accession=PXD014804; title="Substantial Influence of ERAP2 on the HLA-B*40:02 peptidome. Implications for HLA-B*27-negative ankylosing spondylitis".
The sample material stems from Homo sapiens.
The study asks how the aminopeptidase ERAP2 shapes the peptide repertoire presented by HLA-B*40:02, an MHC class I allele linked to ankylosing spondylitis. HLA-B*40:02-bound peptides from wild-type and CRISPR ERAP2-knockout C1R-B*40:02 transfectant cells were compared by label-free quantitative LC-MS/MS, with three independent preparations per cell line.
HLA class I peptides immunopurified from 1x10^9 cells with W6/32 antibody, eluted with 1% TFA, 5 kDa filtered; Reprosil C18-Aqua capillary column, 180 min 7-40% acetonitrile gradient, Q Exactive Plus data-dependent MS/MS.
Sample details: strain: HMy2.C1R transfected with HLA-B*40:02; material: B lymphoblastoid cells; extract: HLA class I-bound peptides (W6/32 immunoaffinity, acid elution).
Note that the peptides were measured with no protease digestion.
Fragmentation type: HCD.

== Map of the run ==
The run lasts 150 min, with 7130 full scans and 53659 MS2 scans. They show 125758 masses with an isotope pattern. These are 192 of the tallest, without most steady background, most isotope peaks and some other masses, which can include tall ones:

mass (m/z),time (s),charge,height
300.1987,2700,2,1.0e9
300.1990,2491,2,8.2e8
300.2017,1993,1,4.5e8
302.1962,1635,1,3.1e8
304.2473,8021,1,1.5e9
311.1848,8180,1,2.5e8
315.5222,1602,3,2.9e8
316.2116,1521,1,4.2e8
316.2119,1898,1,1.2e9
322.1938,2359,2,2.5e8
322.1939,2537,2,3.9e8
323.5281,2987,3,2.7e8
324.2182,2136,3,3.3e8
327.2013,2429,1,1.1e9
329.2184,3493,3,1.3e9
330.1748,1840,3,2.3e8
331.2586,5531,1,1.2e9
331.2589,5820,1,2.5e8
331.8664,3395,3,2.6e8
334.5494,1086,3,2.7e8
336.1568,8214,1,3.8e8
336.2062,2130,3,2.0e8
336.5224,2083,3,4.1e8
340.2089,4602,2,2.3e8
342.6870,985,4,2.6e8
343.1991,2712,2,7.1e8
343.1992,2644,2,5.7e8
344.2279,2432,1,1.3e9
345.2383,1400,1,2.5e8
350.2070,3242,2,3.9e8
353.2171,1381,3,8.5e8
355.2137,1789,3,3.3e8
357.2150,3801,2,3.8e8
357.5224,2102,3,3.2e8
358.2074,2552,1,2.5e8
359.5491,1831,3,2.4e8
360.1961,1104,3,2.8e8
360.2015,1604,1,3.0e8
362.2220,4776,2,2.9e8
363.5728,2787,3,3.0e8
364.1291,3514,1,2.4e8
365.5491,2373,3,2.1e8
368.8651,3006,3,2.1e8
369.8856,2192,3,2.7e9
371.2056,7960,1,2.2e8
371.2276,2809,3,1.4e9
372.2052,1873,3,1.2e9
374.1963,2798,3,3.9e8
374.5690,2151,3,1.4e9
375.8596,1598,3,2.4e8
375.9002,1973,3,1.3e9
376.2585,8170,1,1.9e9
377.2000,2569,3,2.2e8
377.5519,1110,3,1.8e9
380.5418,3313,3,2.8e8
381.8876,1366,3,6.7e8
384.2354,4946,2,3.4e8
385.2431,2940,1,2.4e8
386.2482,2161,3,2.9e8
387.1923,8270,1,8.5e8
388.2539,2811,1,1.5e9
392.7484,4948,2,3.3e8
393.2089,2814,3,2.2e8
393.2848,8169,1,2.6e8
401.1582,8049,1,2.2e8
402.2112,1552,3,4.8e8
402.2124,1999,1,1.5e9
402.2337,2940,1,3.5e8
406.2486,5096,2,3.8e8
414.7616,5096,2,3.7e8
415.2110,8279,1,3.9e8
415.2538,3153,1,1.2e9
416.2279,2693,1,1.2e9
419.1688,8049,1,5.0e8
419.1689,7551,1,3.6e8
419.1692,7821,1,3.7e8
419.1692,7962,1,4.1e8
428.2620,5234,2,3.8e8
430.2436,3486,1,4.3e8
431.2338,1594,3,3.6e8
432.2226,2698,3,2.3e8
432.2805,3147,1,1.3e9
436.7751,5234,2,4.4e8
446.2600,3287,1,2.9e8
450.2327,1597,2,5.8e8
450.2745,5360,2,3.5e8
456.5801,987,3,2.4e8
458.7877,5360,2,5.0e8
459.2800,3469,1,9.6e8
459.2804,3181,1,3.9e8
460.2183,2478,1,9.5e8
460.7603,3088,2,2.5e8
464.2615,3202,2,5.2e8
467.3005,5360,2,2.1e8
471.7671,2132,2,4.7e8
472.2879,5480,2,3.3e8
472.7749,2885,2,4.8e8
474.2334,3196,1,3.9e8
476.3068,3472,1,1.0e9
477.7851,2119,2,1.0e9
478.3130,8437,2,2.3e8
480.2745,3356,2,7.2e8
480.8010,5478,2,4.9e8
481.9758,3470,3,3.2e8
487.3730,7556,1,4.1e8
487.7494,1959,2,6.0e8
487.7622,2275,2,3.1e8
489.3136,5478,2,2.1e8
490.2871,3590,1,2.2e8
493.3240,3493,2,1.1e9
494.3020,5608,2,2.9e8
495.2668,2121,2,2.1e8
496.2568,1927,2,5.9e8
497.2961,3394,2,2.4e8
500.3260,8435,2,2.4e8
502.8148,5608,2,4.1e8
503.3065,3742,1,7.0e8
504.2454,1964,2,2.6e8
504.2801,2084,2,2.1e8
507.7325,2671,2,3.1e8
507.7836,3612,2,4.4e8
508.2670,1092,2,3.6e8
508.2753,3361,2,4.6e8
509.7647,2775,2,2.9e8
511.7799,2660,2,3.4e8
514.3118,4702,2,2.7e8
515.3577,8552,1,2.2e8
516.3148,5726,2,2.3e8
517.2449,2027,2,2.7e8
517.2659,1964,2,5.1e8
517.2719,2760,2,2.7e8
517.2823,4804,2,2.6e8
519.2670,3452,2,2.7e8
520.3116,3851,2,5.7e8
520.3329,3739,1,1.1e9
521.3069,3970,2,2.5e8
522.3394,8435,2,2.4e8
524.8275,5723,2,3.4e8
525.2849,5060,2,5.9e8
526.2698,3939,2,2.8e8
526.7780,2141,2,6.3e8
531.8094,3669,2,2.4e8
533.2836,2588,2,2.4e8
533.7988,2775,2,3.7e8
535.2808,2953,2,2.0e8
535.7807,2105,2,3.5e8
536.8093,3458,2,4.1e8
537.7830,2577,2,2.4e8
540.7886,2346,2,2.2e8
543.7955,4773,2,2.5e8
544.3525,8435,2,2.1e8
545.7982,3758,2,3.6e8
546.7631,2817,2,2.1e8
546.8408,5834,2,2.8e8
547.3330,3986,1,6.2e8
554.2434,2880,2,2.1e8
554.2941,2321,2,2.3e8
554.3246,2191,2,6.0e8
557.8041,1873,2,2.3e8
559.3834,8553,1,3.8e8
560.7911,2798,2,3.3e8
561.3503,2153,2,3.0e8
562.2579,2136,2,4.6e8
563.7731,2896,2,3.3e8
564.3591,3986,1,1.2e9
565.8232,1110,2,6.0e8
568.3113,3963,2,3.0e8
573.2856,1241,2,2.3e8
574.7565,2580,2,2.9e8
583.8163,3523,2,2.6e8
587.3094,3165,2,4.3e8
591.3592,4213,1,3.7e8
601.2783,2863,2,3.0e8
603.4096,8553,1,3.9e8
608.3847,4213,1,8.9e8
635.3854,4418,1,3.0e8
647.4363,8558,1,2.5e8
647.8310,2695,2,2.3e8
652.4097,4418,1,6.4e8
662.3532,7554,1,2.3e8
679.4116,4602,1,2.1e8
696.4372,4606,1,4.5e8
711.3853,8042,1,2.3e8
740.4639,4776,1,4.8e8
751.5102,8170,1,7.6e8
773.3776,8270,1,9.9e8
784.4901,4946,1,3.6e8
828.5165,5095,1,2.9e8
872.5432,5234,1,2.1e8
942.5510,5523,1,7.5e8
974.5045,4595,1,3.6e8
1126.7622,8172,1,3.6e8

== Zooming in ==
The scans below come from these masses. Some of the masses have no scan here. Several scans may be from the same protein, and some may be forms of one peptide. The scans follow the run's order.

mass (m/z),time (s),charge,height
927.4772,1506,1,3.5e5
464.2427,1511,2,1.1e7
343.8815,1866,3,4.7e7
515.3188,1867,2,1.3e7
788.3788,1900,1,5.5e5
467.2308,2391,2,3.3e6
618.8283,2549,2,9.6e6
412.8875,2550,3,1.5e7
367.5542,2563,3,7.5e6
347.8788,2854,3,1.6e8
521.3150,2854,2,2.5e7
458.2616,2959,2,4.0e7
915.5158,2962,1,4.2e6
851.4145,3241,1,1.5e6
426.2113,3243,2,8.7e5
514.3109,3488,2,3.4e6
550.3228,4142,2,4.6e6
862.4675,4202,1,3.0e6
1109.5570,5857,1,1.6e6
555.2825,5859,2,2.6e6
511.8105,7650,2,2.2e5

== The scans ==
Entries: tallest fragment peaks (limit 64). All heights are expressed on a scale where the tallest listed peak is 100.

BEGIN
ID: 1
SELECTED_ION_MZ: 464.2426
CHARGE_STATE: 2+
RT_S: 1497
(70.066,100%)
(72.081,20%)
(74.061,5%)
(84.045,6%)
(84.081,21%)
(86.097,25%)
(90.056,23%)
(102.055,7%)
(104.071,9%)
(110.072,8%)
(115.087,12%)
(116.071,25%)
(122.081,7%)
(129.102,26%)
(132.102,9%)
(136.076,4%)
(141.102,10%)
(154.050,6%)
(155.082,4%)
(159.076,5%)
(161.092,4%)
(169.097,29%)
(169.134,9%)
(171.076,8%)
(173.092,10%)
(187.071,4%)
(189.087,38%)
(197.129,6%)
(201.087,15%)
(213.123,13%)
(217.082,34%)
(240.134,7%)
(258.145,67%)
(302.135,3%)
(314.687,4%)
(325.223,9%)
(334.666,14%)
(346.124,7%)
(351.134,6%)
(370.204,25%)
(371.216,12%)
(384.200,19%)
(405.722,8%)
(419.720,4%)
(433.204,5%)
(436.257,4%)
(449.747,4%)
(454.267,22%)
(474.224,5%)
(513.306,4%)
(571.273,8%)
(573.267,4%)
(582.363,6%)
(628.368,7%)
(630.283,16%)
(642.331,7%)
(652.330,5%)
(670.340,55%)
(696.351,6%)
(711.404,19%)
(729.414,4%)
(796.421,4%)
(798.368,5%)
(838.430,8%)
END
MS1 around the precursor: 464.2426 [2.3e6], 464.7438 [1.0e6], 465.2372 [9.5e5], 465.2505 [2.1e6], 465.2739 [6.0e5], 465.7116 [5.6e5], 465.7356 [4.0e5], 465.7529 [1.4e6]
Marked peaks: 90.056 y1 +A, 161.092 y2 +A, 258.145 y3 +P, 454.267 y5 +PV, 582.363 y6 +K, 711.404 y7 +E, 217.082 b2 +SE, 346.124 b3 +E, 474.224 b4 +K, 571.273 b5 +P, 670.340 b6 +V, 384.200 b7++ +P, 838.430 b8 +A, 419.720 b8++, 240.134 y3-H2O, 652.330 b6-H2O, 189.087 a2, 141.102 int PA-CO, 169.097 int PA, 169.134 int PV-CO, 197.129 int PV, 325.223 int KPV, 70.066 imm(P), 72.081 imm(V), 84.045 imm(E-H2O), 84.081 imm(K-NH3), 102.055 imm(E)
What it could be:
- SEEKPVPAA (0.99)
Source protein: Jupiter microtubule associated homolog 1 (JPT1, Q9UK76)

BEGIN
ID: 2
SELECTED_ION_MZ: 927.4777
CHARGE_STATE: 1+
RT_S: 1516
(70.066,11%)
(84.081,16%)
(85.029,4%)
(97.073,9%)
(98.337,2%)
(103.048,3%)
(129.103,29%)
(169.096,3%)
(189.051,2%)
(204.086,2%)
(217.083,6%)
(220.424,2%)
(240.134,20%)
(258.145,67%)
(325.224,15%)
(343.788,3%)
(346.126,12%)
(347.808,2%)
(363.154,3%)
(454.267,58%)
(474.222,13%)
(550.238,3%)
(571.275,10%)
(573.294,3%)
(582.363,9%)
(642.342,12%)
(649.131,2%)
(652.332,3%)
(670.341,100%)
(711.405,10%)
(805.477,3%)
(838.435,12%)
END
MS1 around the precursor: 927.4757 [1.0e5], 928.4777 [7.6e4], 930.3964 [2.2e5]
The same neutral mass as scan 1, at another charge and at about the same time. The peaks in common include scan 1's b4, b5, b6, b8, y3, y5, y6 and y7.
Marked peaks: 258.145 y3 +PAA, 454.267 y5 +PV, 582.363 y6 +K, 711.405 y7 +E, 217.083 b2 +SE, 346.126 b3 +E, 474.222 b4 +K, 571.275 b5 +P, 670.341 b6 +V, 838.435 b8 +PA, 240.134 y3-H2O, 652.332 b6-H2O, 169.096 int PA, 325.224 int KPV, 70.066 imm(P), 84.081 imm(K-NH3)
What it could be:
- SEEKPVPAA (0.99)
Source protein: Jupiter microtubule associated homolog 1 (JPT1, Q9UK76)

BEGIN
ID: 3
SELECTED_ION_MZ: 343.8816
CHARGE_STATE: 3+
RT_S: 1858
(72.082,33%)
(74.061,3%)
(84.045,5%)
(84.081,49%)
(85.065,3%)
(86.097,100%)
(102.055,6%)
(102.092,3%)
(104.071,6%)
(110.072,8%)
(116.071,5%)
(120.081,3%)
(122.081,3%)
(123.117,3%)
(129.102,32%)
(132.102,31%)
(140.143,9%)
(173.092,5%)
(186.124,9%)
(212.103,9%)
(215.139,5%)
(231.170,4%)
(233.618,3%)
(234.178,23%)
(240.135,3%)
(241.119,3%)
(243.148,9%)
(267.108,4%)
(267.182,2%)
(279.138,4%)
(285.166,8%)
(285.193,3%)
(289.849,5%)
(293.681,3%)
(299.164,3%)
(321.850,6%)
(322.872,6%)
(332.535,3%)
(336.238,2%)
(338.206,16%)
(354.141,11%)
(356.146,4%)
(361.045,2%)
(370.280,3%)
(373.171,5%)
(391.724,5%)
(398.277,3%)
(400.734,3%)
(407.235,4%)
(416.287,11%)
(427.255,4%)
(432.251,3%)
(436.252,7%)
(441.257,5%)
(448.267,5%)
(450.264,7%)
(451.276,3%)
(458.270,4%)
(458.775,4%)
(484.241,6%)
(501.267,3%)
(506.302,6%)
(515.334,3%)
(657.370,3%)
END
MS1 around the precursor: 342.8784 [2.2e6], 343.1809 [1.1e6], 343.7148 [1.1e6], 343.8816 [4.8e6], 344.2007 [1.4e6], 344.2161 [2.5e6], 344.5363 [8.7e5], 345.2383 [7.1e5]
Marked peaks: 132.102 y1 +L, 231.170 y2 +V, 416.287 y4 +GK, 451.276 y8++, 373.171 b3 +KED, 501.267 b4 +K, 398.277 y4-H2O, 240.135 b2-H2O, 241.119 b2-NH3, 356.146 b3-NH3, 484.241 b4-NH3, 299.164 b5-NH3++, 391.724 b7-NH3++, 441.257 b8-NH3++, 338.206 precursor-NH3+++, 186.124 int GK, 285.193 int GKV, 72.082 imm(V), 84.045 imm(E-H2O), 84.081 imm(K-NH3), 86.097 imm(L/I), 102.055 imm(E)
What it could be:
- KEDKIGKVL (0.90)
Source protein: Coiled-coil domain-containing protein 77 (CCDC77, Q9BR77)

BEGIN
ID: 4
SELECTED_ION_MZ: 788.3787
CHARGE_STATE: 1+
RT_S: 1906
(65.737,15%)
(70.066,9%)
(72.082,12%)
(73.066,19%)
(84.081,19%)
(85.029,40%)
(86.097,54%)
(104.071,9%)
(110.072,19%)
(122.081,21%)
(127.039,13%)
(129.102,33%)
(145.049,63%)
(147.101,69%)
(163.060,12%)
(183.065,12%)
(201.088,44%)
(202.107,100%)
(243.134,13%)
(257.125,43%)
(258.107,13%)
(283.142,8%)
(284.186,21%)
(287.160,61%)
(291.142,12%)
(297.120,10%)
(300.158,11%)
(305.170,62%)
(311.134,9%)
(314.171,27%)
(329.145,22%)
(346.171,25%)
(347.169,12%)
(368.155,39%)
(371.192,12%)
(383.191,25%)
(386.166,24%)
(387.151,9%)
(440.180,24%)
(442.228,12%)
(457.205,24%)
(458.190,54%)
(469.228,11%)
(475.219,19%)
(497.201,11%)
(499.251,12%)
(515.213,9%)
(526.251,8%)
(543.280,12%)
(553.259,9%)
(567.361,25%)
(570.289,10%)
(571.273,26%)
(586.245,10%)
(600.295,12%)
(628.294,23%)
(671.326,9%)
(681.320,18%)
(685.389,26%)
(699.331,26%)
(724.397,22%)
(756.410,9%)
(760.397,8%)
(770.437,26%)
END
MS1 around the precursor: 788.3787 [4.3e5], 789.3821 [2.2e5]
Marked peaks: 475.219 y4, 243.134 b2 +EL, 314.171 b3 +A, 442.228 b4 +Q, 571.273 b5 +E, 699.331 b6 +Q, 329.145 y3-H2O, 457.205 y4-H2O, 458.190 y4-NH3, 553.259 b5-H2O, 681.320 b6-H2O, 543.280 a5, 86.097 imm(L/I)
What it could be:
- ELAQEQA (0.50)
- AEIEGAGAA (0.35)
- LEAQQEA (0.05)

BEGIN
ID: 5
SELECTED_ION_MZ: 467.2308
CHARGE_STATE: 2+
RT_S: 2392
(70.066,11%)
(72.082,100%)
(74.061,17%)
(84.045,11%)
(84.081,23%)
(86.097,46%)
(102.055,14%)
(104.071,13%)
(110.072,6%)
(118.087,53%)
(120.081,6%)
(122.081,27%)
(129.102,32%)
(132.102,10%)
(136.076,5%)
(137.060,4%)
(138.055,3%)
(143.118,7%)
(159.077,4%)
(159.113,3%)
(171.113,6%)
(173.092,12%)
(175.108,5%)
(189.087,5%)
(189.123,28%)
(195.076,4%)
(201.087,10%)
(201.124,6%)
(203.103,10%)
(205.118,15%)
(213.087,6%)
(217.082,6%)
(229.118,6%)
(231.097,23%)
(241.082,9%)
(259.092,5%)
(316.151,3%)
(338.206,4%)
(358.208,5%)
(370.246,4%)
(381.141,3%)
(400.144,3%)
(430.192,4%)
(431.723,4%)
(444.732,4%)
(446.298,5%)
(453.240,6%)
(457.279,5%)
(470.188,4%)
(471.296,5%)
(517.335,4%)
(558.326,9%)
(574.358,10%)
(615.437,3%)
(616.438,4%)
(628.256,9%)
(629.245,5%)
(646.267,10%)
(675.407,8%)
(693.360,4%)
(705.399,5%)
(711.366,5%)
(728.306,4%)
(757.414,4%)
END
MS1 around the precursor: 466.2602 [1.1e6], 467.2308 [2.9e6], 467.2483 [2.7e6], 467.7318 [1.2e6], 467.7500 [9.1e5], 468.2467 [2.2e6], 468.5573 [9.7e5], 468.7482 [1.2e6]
Marked peaks: 118.087 y1 +V, 189.123 y2 +A, 229.118 b2 +VE, 430.192 b4 +NS, 646.267 b6 +SE, 171.113 y2-H2O, 628.256 b6-H2O, 629.245 b6-NH3, 728.306 b7-NH3, 201.124 a2, 316.151 int SEV, 72.082 imm(V), 84.045 imm(E-H2O), 102.055 imm(E)
What it could be:
- VENSSEVAV (0.99)
Source protein: Condensin complex subunit 3 (NCAPG, Q9BPX3)
Further peaks fit a co-eluting peptide: EETGAKISV [z=2] - 205.118 y2, 259.092 b2, 446.298 y4, 517.335 y5, 574.358 y6, 675.407 y7

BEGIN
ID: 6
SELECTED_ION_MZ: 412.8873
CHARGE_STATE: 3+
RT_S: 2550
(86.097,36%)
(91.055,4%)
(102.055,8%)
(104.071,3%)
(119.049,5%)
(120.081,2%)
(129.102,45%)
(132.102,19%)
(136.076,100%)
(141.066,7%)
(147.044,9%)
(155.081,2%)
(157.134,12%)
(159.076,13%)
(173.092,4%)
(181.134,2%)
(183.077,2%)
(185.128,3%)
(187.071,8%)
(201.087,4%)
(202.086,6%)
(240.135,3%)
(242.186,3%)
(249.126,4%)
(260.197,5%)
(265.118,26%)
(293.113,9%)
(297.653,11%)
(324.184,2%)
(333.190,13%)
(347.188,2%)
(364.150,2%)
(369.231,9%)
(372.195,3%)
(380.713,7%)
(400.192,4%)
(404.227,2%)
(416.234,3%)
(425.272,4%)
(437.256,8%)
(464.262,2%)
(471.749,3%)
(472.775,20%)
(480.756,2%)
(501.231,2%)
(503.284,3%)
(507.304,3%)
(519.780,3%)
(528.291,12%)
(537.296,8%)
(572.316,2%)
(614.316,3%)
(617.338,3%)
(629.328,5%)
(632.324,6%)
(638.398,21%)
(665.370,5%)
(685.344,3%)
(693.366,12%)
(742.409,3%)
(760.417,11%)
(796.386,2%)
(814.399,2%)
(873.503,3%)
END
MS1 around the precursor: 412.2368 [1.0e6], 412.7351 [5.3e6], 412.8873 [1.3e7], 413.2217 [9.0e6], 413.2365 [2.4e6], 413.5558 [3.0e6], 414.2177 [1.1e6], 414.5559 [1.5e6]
Marked peaks: 132.102 y1 +L, 260.197 y2 +K, 503.284 y4 +NE, 632.324 y5 +E, 760.417 y6 +K, 380.713 y6++, 873.503 y7 +L, 437.256 y7++, 472.775 y8++ +A, 537.296 y9++ +E, 293.113 b2 +YE, 364.150 b3 +A, 242.186 y2-H2O, 614.316 y5-H2O, 742.409 y6-H2O, 464.262 y8-NH3++, 528.291 y9-H2O++, 265.118 a2, 157.134 int AL-CO, 173.092 int EA-CO, 183.077 int EA-H2O, 185.128 int AL, 201.087 int EA, 501.231 int KENE, 86.097 imm(L/I), 102.055 imm(E), 136.076 imm(Y)
What it could be:
- YEALKENEKL (0.99)
Source protein: Geminin (GMNN, O75496)

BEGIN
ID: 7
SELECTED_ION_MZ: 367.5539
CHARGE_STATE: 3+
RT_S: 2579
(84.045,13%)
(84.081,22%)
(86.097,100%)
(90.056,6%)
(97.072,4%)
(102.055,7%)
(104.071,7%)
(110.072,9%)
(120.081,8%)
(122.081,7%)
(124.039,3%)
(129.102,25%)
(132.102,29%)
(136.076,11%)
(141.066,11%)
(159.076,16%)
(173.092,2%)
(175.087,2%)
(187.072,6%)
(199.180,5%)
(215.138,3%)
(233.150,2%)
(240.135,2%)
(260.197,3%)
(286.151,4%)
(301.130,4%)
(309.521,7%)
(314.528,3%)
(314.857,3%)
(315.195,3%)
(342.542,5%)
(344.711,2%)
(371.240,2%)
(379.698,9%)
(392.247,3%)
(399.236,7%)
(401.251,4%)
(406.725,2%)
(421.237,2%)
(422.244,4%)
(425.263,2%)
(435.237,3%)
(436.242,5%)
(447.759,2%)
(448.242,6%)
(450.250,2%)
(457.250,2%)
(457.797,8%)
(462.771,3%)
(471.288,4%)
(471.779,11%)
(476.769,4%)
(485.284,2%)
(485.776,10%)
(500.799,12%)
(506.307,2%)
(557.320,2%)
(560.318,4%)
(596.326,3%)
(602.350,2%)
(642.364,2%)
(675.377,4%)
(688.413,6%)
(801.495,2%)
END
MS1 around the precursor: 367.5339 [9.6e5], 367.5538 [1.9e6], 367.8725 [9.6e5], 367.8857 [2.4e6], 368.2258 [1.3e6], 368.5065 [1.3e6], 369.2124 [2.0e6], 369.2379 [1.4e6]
Marked peaks: 132.102 y1 +I, 260.197 y2 +K, 560.318 y4 +HY, 688.413 y5 +K, 344.711 y5++, 801.495 y6 +I, 401.251 y6++, 457.797 y7++ +L, 187.072 b2 +GE, 421.237 b7++, 485.284 b8++ +K, 476.769 b8-NH3++, 159.076 a2, 301.130 int HY, 557.320 int KHYK, 84.045 imm(E-H2O), 84.081 imm(K-NH3), 86.097 imm(L/I), 102.055 imm(E), 110.072 imm(H), 136.076 imm(Y)
What it could be:
- GELIKHYKI (0.99)
Source protein: Tyrosine-protein kinase Blk (BLK, P51451)

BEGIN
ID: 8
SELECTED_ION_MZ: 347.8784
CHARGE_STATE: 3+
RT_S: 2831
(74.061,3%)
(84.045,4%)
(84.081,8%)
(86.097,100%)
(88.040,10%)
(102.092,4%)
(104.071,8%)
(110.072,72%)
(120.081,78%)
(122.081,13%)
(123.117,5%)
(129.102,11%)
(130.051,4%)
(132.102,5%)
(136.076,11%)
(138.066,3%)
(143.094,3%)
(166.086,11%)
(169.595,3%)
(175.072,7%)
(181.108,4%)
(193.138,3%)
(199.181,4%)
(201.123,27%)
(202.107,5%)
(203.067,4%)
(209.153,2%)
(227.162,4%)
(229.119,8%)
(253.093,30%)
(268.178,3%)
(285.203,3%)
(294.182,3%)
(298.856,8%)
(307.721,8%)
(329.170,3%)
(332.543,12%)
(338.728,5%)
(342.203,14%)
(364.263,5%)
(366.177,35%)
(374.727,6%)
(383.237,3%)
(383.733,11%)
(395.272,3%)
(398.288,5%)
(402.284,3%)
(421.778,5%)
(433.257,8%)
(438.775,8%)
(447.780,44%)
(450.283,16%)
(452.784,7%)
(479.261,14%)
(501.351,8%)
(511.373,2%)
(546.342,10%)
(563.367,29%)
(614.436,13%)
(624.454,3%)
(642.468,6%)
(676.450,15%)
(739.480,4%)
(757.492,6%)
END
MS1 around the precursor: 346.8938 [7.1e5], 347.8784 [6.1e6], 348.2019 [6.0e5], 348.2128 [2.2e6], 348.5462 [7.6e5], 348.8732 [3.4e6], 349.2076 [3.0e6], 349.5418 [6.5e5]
Marked peaks: 166.086 y1 +F, 294.182 y2 +K, 450.283 y3 +R, 563.367 y4 +I, 676.450 y5 +L, 338.728 y5++, 395.272 y6++ +I, 452.784 y7++ +D, 253.093 b2 +HD, 366.177 b3 +I, 479.261 b4 +L, 374.727 b6++ +IR, 438.775 b7++ +K, 433.257 y3-NH3, 546.342 y4-NH3, 342.203 precursor-NH3+++, 201.123 int DI-CO, 229.119 int DI, 285.203 int RK, 398.288 int IRK, 511.373 int LIRK, 84.081 imm(K-NH3), 86.097 imm(L/I), 88.040 imm(D), 110.072 imm(H), 120.081 imm(F)
What it could be:
- HDILIRKF (0.99)
Source protein: Programmed cell death protein 6 (PDCD6, O75340)

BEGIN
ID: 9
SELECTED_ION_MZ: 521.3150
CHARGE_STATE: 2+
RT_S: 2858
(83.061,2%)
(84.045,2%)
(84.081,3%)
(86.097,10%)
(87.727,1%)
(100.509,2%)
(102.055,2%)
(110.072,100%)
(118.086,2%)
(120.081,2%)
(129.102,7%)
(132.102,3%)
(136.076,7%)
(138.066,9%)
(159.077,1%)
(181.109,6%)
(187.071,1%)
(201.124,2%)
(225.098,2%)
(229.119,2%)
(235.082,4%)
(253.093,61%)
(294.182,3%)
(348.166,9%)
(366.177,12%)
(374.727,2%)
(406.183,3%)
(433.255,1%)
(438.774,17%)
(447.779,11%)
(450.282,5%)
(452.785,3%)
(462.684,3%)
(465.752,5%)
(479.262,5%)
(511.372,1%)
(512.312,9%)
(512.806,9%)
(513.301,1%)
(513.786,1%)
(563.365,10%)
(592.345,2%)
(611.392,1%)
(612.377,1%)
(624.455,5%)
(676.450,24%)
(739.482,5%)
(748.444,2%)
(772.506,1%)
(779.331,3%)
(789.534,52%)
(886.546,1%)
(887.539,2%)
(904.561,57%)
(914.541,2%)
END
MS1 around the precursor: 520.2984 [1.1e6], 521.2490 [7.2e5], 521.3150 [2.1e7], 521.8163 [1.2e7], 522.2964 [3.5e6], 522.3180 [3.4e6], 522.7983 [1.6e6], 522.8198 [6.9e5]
The same neutral mass as scan 8, in a different charge state and at about the same time. Shared peaks include scan 8's b4, b6++, b7++, y2, y3, y4, y5 and y7++.
Marked peaks: 294.182 y2 +KF, 450.282 y3 +R, 563.365 y4 +I, 676.450 y5 +L, 789.534 y6 +I, 904.561 y7 +D, 452.785 y7++, 253.093 b2 +HD, 366.177 b3 +I, 479.262 b4 +L, 592.345 b5 +I, 748.444 b6 +R, 374.727 b6++, 438.774 b7++ +K, 433.255 y3-NH3, 772.506 y6-NH3, 886.546 y7-H2O, 887.539 y7-NH3, 235.082 b2-H2O, 348.166 b3-H2O, 225.098 a2, 512.312 precursor-H2O++, 512.806 precursor-NH3++, 201.124 int DI-CO, 229.119 int DI, 511.372 int LIRK, 84.081 imm(K-NH3), 86.097 imm(L/I), 110.072 imm(H), 120.081 imm(F)
What it could be:
- HDILIRKF (0.99)
Source protein: Programmed cell death protein 6 (PDCD6, O75340)

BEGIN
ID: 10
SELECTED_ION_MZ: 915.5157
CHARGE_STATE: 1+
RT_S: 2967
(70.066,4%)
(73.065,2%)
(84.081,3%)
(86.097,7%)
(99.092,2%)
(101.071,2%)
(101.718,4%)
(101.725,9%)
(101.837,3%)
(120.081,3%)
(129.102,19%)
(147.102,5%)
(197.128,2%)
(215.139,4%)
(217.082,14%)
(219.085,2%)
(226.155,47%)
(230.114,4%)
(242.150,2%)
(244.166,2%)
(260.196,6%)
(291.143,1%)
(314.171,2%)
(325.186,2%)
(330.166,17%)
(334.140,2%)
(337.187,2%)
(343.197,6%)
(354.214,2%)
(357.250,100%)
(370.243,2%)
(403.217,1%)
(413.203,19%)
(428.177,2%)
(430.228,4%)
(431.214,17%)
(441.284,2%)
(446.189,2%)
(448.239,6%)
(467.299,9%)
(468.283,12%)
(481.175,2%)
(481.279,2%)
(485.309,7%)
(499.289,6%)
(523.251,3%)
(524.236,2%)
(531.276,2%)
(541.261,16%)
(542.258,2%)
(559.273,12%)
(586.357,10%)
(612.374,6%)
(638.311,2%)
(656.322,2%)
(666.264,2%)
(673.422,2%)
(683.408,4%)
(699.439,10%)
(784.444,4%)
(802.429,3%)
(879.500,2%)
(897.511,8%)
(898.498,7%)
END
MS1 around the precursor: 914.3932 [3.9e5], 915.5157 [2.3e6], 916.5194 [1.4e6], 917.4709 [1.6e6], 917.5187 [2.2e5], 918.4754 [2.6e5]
Marked peaks: 260.196 y2 +KL, 357.250 y3 +P, 485.309 y4 +Q, 586.357 y5 +T, 699.439 y6 +L, 217.082 b2 +SE, 330.166 b3 +L, 431.214 b4 +T, 559.273 b5 +Q, 656.322 b6 +P, 467.299 y4-H2O, 468.283 y4-NH3, 413.203 b4-H2O, 541.261 b5-H2O, 638.311 b6-H2O, 403.217 a4, 531.276 a5, 897.511 precursor-H2O, 197.128 int LT-H2O, 215.139 int LT, 226.155 int PK, 230.114 int TQ, 325.186 int LTQ-H2O, 343.197 int LTQ, 354.214 int QPK, 70.066 imm(P), 84.081 imm(K-NH3), 86.097 imm(L/I), 101.071 imm(Q)
What it could be:
- SELTQPKL (0.99)
Source protein: Fatty acyl-CoA reductase 1 (FAR1, Q8WVX9)

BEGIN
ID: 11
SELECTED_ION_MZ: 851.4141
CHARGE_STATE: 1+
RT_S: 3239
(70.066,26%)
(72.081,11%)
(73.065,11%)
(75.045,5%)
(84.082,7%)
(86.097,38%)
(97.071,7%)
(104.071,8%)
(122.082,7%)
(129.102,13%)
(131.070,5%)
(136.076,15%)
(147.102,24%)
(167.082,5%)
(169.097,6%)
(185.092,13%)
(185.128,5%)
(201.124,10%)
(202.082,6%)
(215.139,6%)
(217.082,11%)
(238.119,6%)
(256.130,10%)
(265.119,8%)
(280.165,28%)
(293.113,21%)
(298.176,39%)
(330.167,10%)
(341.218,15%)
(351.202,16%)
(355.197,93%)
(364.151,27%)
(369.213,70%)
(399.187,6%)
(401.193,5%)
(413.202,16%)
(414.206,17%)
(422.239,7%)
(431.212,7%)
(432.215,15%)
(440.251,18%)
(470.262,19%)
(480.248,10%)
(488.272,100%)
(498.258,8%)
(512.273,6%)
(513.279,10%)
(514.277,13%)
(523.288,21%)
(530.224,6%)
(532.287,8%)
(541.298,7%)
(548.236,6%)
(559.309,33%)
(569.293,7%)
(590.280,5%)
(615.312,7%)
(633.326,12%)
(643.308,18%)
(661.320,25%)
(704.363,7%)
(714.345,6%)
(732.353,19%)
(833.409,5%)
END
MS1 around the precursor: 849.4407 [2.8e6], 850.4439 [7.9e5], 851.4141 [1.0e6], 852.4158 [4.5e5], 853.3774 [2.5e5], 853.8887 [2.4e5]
Marked peaks: 488.272 y5, 559.309 y6 +A, 293.113 b2 +YE, 364.151 b3 +A, 548.236 b5 +PS, 661.320 b6 +L, 732.353 b7 +A, 470.262 y5-H2O, 541.298 y6-H2O, 530.224 b5-H2O, 643.308 b6-H2O, 714.345 b7-H2O, 265.119 a2, 633.326 a6, 704.363 a7, 833.409 precursor-H2O, 238.119 int APS-H2O, 256.130 int APS, 280.165 int PSL-H2O, 298.176 int PSL, 369.213 int APSL, 70.066 imm(P), 86.097 imm(L/I), 136.076 imm(Y)
What it could be:
- YEAPSLAT (0.99)
Source protein: Proteasome subunit beta type-4 (PSMB4, P28070)

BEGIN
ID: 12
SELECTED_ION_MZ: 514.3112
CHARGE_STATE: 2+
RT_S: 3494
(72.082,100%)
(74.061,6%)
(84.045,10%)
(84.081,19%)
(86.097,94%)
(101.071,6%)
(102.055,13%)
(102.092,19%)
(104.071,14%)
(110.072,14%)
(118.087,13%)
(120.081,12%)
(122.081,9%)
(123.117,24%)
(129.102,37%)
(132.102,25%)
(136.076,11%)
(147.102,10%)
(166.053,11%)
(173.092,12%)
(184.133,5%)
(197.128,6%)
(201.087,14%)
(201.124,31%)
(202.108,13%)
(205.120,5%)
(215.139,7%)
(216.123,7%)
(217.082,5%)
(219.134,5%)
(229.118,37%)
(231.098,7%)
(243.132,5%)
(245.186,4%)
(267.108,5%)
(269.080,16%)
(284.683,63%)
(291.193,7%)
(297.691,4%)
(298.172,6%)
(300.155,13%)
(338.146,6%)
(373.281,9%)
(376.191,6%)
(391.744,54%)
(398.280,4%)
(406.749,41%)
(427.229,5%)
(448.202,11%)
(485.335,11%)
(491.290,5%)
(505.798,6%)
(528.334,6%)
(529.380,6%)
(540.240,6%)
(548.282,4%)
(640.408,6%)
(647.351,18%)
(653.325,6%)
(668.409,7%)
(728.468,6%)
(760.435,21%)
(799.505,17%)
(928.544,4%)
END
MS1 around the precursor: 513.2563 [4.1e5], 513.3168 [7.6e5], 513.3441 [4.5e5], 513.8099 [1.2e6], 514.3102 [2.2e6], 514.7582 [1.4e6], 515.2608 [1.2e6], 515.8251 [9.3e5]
Marked peaks: 132.102 y1 +L, 245.186 y2 +I, 373.281 y3 +K, 728.468 y7, 799.505 y8 +A, 928.544 y9 +E, 229.118 b2 +VE, 300.155 b3 +A, 640.408 y6-NH3, 391.744 y8-NH3++, 201.124 a2, 505.798 precursor-NH3++, 173.092 int EA-CO, 201.087 int EA, 72.082 imm(V), 84.045 imm(E-H2O), 84.081 imm(K-NH3), 86.097 imm(L/I), 101.071 imm(Q), 102.055 imm(E)
What it could be:
- VEAAQGVKIL (0.99)
Source protein: Eukaryotic translation initiation factor 5B (EIF5B, O60841)

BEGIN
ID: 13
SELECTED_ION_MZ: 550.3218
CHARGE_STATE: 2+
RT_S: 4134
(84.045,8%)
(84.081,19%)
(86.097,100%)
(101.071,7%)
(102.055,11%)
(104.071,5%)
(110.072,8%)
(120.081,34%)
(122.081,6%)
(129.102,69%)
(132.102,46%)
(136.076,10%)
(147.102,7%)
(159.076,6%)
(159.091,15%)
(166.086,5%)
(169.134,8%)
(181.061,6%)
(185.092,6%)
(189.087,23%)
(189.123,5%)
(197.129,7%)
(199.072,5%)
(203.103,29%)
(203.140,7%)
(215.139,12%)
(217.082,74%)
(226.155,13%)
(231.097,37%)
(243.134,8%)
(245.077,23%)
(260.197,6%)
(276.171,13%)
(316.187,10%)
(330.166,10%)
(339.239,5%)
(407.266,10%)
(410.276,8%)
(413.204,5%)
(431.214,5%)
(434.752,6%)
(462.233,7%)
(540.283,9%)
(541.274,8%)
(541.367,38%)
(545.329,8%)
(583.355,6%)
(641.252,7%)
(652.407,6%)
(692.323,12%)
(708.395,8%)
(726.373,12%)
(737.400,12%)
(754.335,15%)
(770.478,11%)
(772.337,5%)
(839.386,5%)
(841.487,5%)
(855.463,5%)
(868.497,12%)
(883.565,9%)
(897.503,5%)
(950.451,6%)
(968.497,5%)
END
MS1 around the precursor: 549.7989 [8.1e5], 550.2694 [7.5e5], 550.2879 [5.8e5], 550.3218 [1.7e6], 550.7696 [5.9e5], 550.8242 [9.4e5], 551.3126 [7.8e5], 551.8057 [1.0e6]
Compared with scan 10, this peptide measures about 184.12 Da heavier. The peaks in common include scan 10's b2, b3 and b4. Shifted by that mass: that scan's y3 to 541.367 (y5 here), y5 to 770.478 (y7 here), y6 to 883.565 (y8 here).
Marked peaks: 132.102 y1 +L, 203.140 y2 +A, 541.367 y5 +PKL, 770.478 y7 +TQ, 883.565 y8 +L, 217.082 b2 +SE, 330.166 b3 +L, 431.214 b4 +T, 897.503 b8, 652.407 y6-NH3, 199.072 b2-H2O, 413.204 b4-H2O, 189.087 a2, 339.239 int PKL, 410.276 int PKLA, 84.045 imm(E-H2O), 84.081 imm(K-NH3), 86.097 imm(L/I), 101.071 imm(Q), 102.055 imm(E)
What it could be:
- SELTQPKLAL (0.99)
Source protein: Fatty acyl-CoA reductase 1 (FAR1, Q8WVX9)

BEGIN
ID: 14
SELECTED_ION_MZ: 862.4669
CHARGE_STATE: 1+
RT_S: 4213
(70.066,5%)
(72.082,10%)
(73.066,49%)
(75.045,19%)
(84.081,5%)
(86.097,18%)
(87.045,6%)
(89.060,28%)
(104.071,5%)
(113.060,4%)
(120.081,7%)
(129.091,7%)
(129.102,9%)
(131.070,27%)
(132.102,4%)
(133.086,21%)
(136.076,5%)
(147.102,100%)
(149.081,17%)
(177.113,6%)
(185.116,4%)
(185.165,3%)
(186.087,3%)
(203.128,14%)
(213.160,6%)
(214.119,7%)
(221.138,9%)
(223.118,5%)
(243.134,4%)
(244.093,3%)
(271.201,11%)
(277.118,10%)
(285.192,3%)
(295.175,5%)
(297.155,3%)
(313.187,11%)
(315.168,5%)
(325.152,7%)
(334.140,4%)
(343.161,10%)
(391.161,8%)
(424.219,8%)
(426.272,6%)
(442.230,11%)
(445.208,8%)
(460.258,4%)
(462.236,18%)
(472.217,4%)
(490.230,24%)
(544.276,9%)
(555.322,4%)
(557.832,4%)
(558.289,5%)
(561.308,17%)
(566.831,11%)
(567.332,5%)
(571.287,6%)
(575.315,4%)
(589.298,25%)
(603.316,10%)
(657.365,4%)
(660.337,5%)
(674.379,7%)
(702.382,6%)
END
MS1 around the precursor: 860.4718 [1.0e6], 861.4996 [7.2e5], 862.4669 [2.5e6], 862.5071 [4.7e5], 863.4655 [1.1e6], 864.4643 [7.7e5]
Marked peaks: 277.118 b2 +FE, 334.140 b3 +G, 391.161 b4 +G, 490.230 b5 +V, 589.298 b6 +V, 702.382 b7 +I, 472.217 b5-H2O, 571.287 b6-H2O, 462.236 a5, 72.082 imm(V), 86.097 imm(L/I), 120.081 imm(F)
What it could be:
- FEGGVVIAA (0.99)
Source protein: Proteasome subunit beta type-4 (PSMB4, P28070)

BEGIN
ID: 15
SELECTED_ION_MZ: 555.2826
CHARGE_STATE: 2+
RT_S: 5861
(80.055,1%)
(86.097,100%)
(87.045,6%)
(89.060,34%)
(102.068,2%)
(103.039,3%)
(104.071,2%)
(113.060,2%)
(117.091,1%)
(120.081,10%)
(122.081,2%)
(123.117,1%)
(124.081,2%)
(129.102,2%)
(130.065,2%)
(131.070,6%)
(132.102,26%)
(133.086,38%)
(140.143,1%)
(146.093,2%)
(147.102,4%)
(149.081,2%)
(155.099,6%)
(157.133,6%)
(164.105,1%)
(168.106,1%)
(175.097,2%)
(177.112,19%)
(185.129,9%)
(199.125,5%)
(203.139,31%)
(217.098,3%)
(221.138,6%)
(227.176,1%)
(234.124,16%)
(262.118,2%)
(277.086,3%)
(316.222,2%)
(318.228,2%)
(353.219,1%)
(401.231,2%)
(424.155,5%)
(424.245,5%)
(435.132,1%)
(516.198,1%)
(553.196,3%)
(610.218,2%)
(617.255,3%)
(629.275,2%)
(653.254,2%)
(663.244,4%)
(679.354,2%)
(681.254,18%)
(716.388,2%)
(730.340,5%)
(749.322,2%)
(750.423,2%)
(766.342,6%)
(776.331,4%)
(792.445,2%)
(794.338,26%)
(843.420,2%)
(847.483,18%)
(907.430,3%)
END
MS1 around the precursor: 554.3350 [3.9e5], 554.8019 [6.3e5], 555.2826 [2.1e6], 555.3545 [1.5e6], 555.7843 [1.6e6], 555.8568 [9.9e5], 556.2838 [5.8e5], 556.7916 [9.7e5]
Marked peaks: 132.102 y1 +L, 203.139 y2 +A, 316.222 y3 +I, 277.086 b2 +M(ox)E, 424.155 b3 +F, 553.196 b4 +E, 610.218 b5 +G, 681.254 b6 +A, 794.338 b7 +I, 907.430 b8 +I, 185.129 y2-H2O, 617.255 b6-CH4SO, 663.244 b6-H2O, 730.340 b7-CH4SO, 776.331 b7-H2O, 843.420 b8-CH4SO, 766.342 a7, 227.176 int II, 86.097 imm(L/I), 120.081 imm(F)
What it could be:
- M(ox)EFEGAIIAL (0.99)
Source protein: Protein transport protein Sec61 subunit alpha isoform 1 (SEC61A1, P61619)

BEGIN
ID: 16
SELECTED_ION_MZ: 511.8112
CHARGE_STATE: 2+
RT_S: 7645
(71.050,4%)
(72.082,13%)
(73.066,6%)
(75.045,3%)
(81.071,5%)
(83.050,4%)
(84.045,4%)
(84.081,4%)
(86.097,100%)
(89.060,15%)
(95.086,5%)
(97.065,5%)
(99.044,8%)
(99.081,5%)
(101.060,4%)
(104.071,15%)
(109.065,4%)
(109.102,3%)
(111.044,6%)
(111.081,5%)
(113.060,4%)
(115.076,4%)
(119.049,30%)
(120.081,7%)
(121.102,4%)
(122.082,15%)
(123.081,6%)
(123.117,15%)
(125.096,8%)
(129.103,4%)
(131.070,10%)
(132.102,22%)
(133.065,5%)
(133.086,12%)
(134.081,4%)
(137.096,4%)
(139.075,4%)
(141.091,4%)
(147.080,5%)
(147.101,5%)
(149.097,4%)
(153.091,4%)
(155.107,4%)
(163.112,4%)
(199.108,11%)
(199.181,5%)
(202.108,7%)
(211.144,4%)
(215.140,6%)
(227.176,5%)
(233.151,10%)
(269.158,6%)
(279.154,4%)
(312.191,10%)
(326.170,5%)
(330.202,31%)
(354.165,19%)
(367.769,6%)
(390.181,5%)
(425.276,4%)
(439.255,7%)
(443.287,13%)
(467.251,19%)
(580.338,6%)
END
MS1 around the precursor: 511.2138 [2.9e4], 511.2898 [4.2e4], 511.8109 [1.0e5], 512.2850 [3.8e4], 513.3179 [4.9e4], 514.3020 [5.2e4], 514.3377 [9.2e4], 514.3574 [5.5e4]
Marked peaks: 132.102 y1 +I, 233.151 y2 +T, 330.202 y3 +P, 443.287 y4 +L, 354.165 b3 +(pyro)-QEI, 467.251 b4 +L, 580.338 b5 +I, 215.140 y2-H2O, 312.191 y3-H2O, 425.276 y4-H2O, 84.045 a1, 326.170 a3, 439.255 a4, 199.108 int PT, 199.181 int IL-CO, 211.144 int LP, 227.176 int IL, 86.097 imm(L/I)
What it could be:
- (pyro)-QEILILPTI (0.99)
Source protein: Condensin complex subunit 3 (NCAPG, Q9BPX3)

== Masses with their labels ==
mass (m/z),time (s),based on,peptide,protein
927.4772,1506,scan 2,SEEKPVPAA,JPT1
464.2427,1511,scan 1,SEEKPVPAA,JPT1
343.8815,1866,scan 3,KEDKIGKVL,CCDC77
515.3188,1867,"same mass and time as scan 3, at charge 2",KEDKIGKVL,CCDC77
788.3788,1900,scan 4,ELAQEQA (only a guess),-
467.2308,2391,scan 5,VENSSEVAV,NCAPG
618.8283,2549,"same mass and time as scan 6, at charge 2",YEALKENEKL,GMNN
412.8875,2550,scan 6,YEALKENEKL,GMNN
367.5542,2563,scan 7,GELIKHYKI,BLK
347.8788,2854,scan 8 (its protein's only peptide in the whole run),HDILIRKF,PDCD6 (rests on one peptide)
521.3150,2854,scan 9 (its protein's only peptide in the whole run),HDILIRKF,PDCD6 (rests on one peptide)
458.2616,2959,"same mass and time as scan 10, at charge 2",SELTQPKL,FAR1
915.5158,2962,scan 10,SELTQPKL,FAR1
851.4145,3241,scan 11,YEAPSLAT,PSMB4
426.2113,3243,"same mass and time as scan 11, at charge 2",YEAPSLAT,PSMB4
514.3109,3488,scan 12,VEAAQGVKIL,EIF5B
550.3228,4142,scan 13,SELTQPKLAL,FAR1
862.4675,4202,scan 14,FEGGVVIAA,PSMB4
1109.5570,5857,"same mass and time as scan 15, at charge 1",M(ox)EFEGAIIAL,SEC61A1
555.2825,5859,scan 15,M(ox)EFEGAIIAL,SEC61A1
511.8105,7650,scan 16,(pyro)-QEILILPTI,NCAPG

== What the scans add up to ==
- Scans 5 and 16: 2 peptides of Condensin complex subunit 3 (NCAPG, Q9BPX3). These scans cover residues 290-298 and 428-436 of its 1015 residues.
- Scans 10 and 13: 2 peptides of Fatty acyl-CoA reductase 1 (FAR1, Q8WVX9). These scans cover residues 84-93 of its 515 residues.
- Scans 11 and 14: 2 peptides of Proteasome subunit beta type-4 (PSMB4, P28070). These scans cover residues 61-69 and 177-184 of its 264 residues.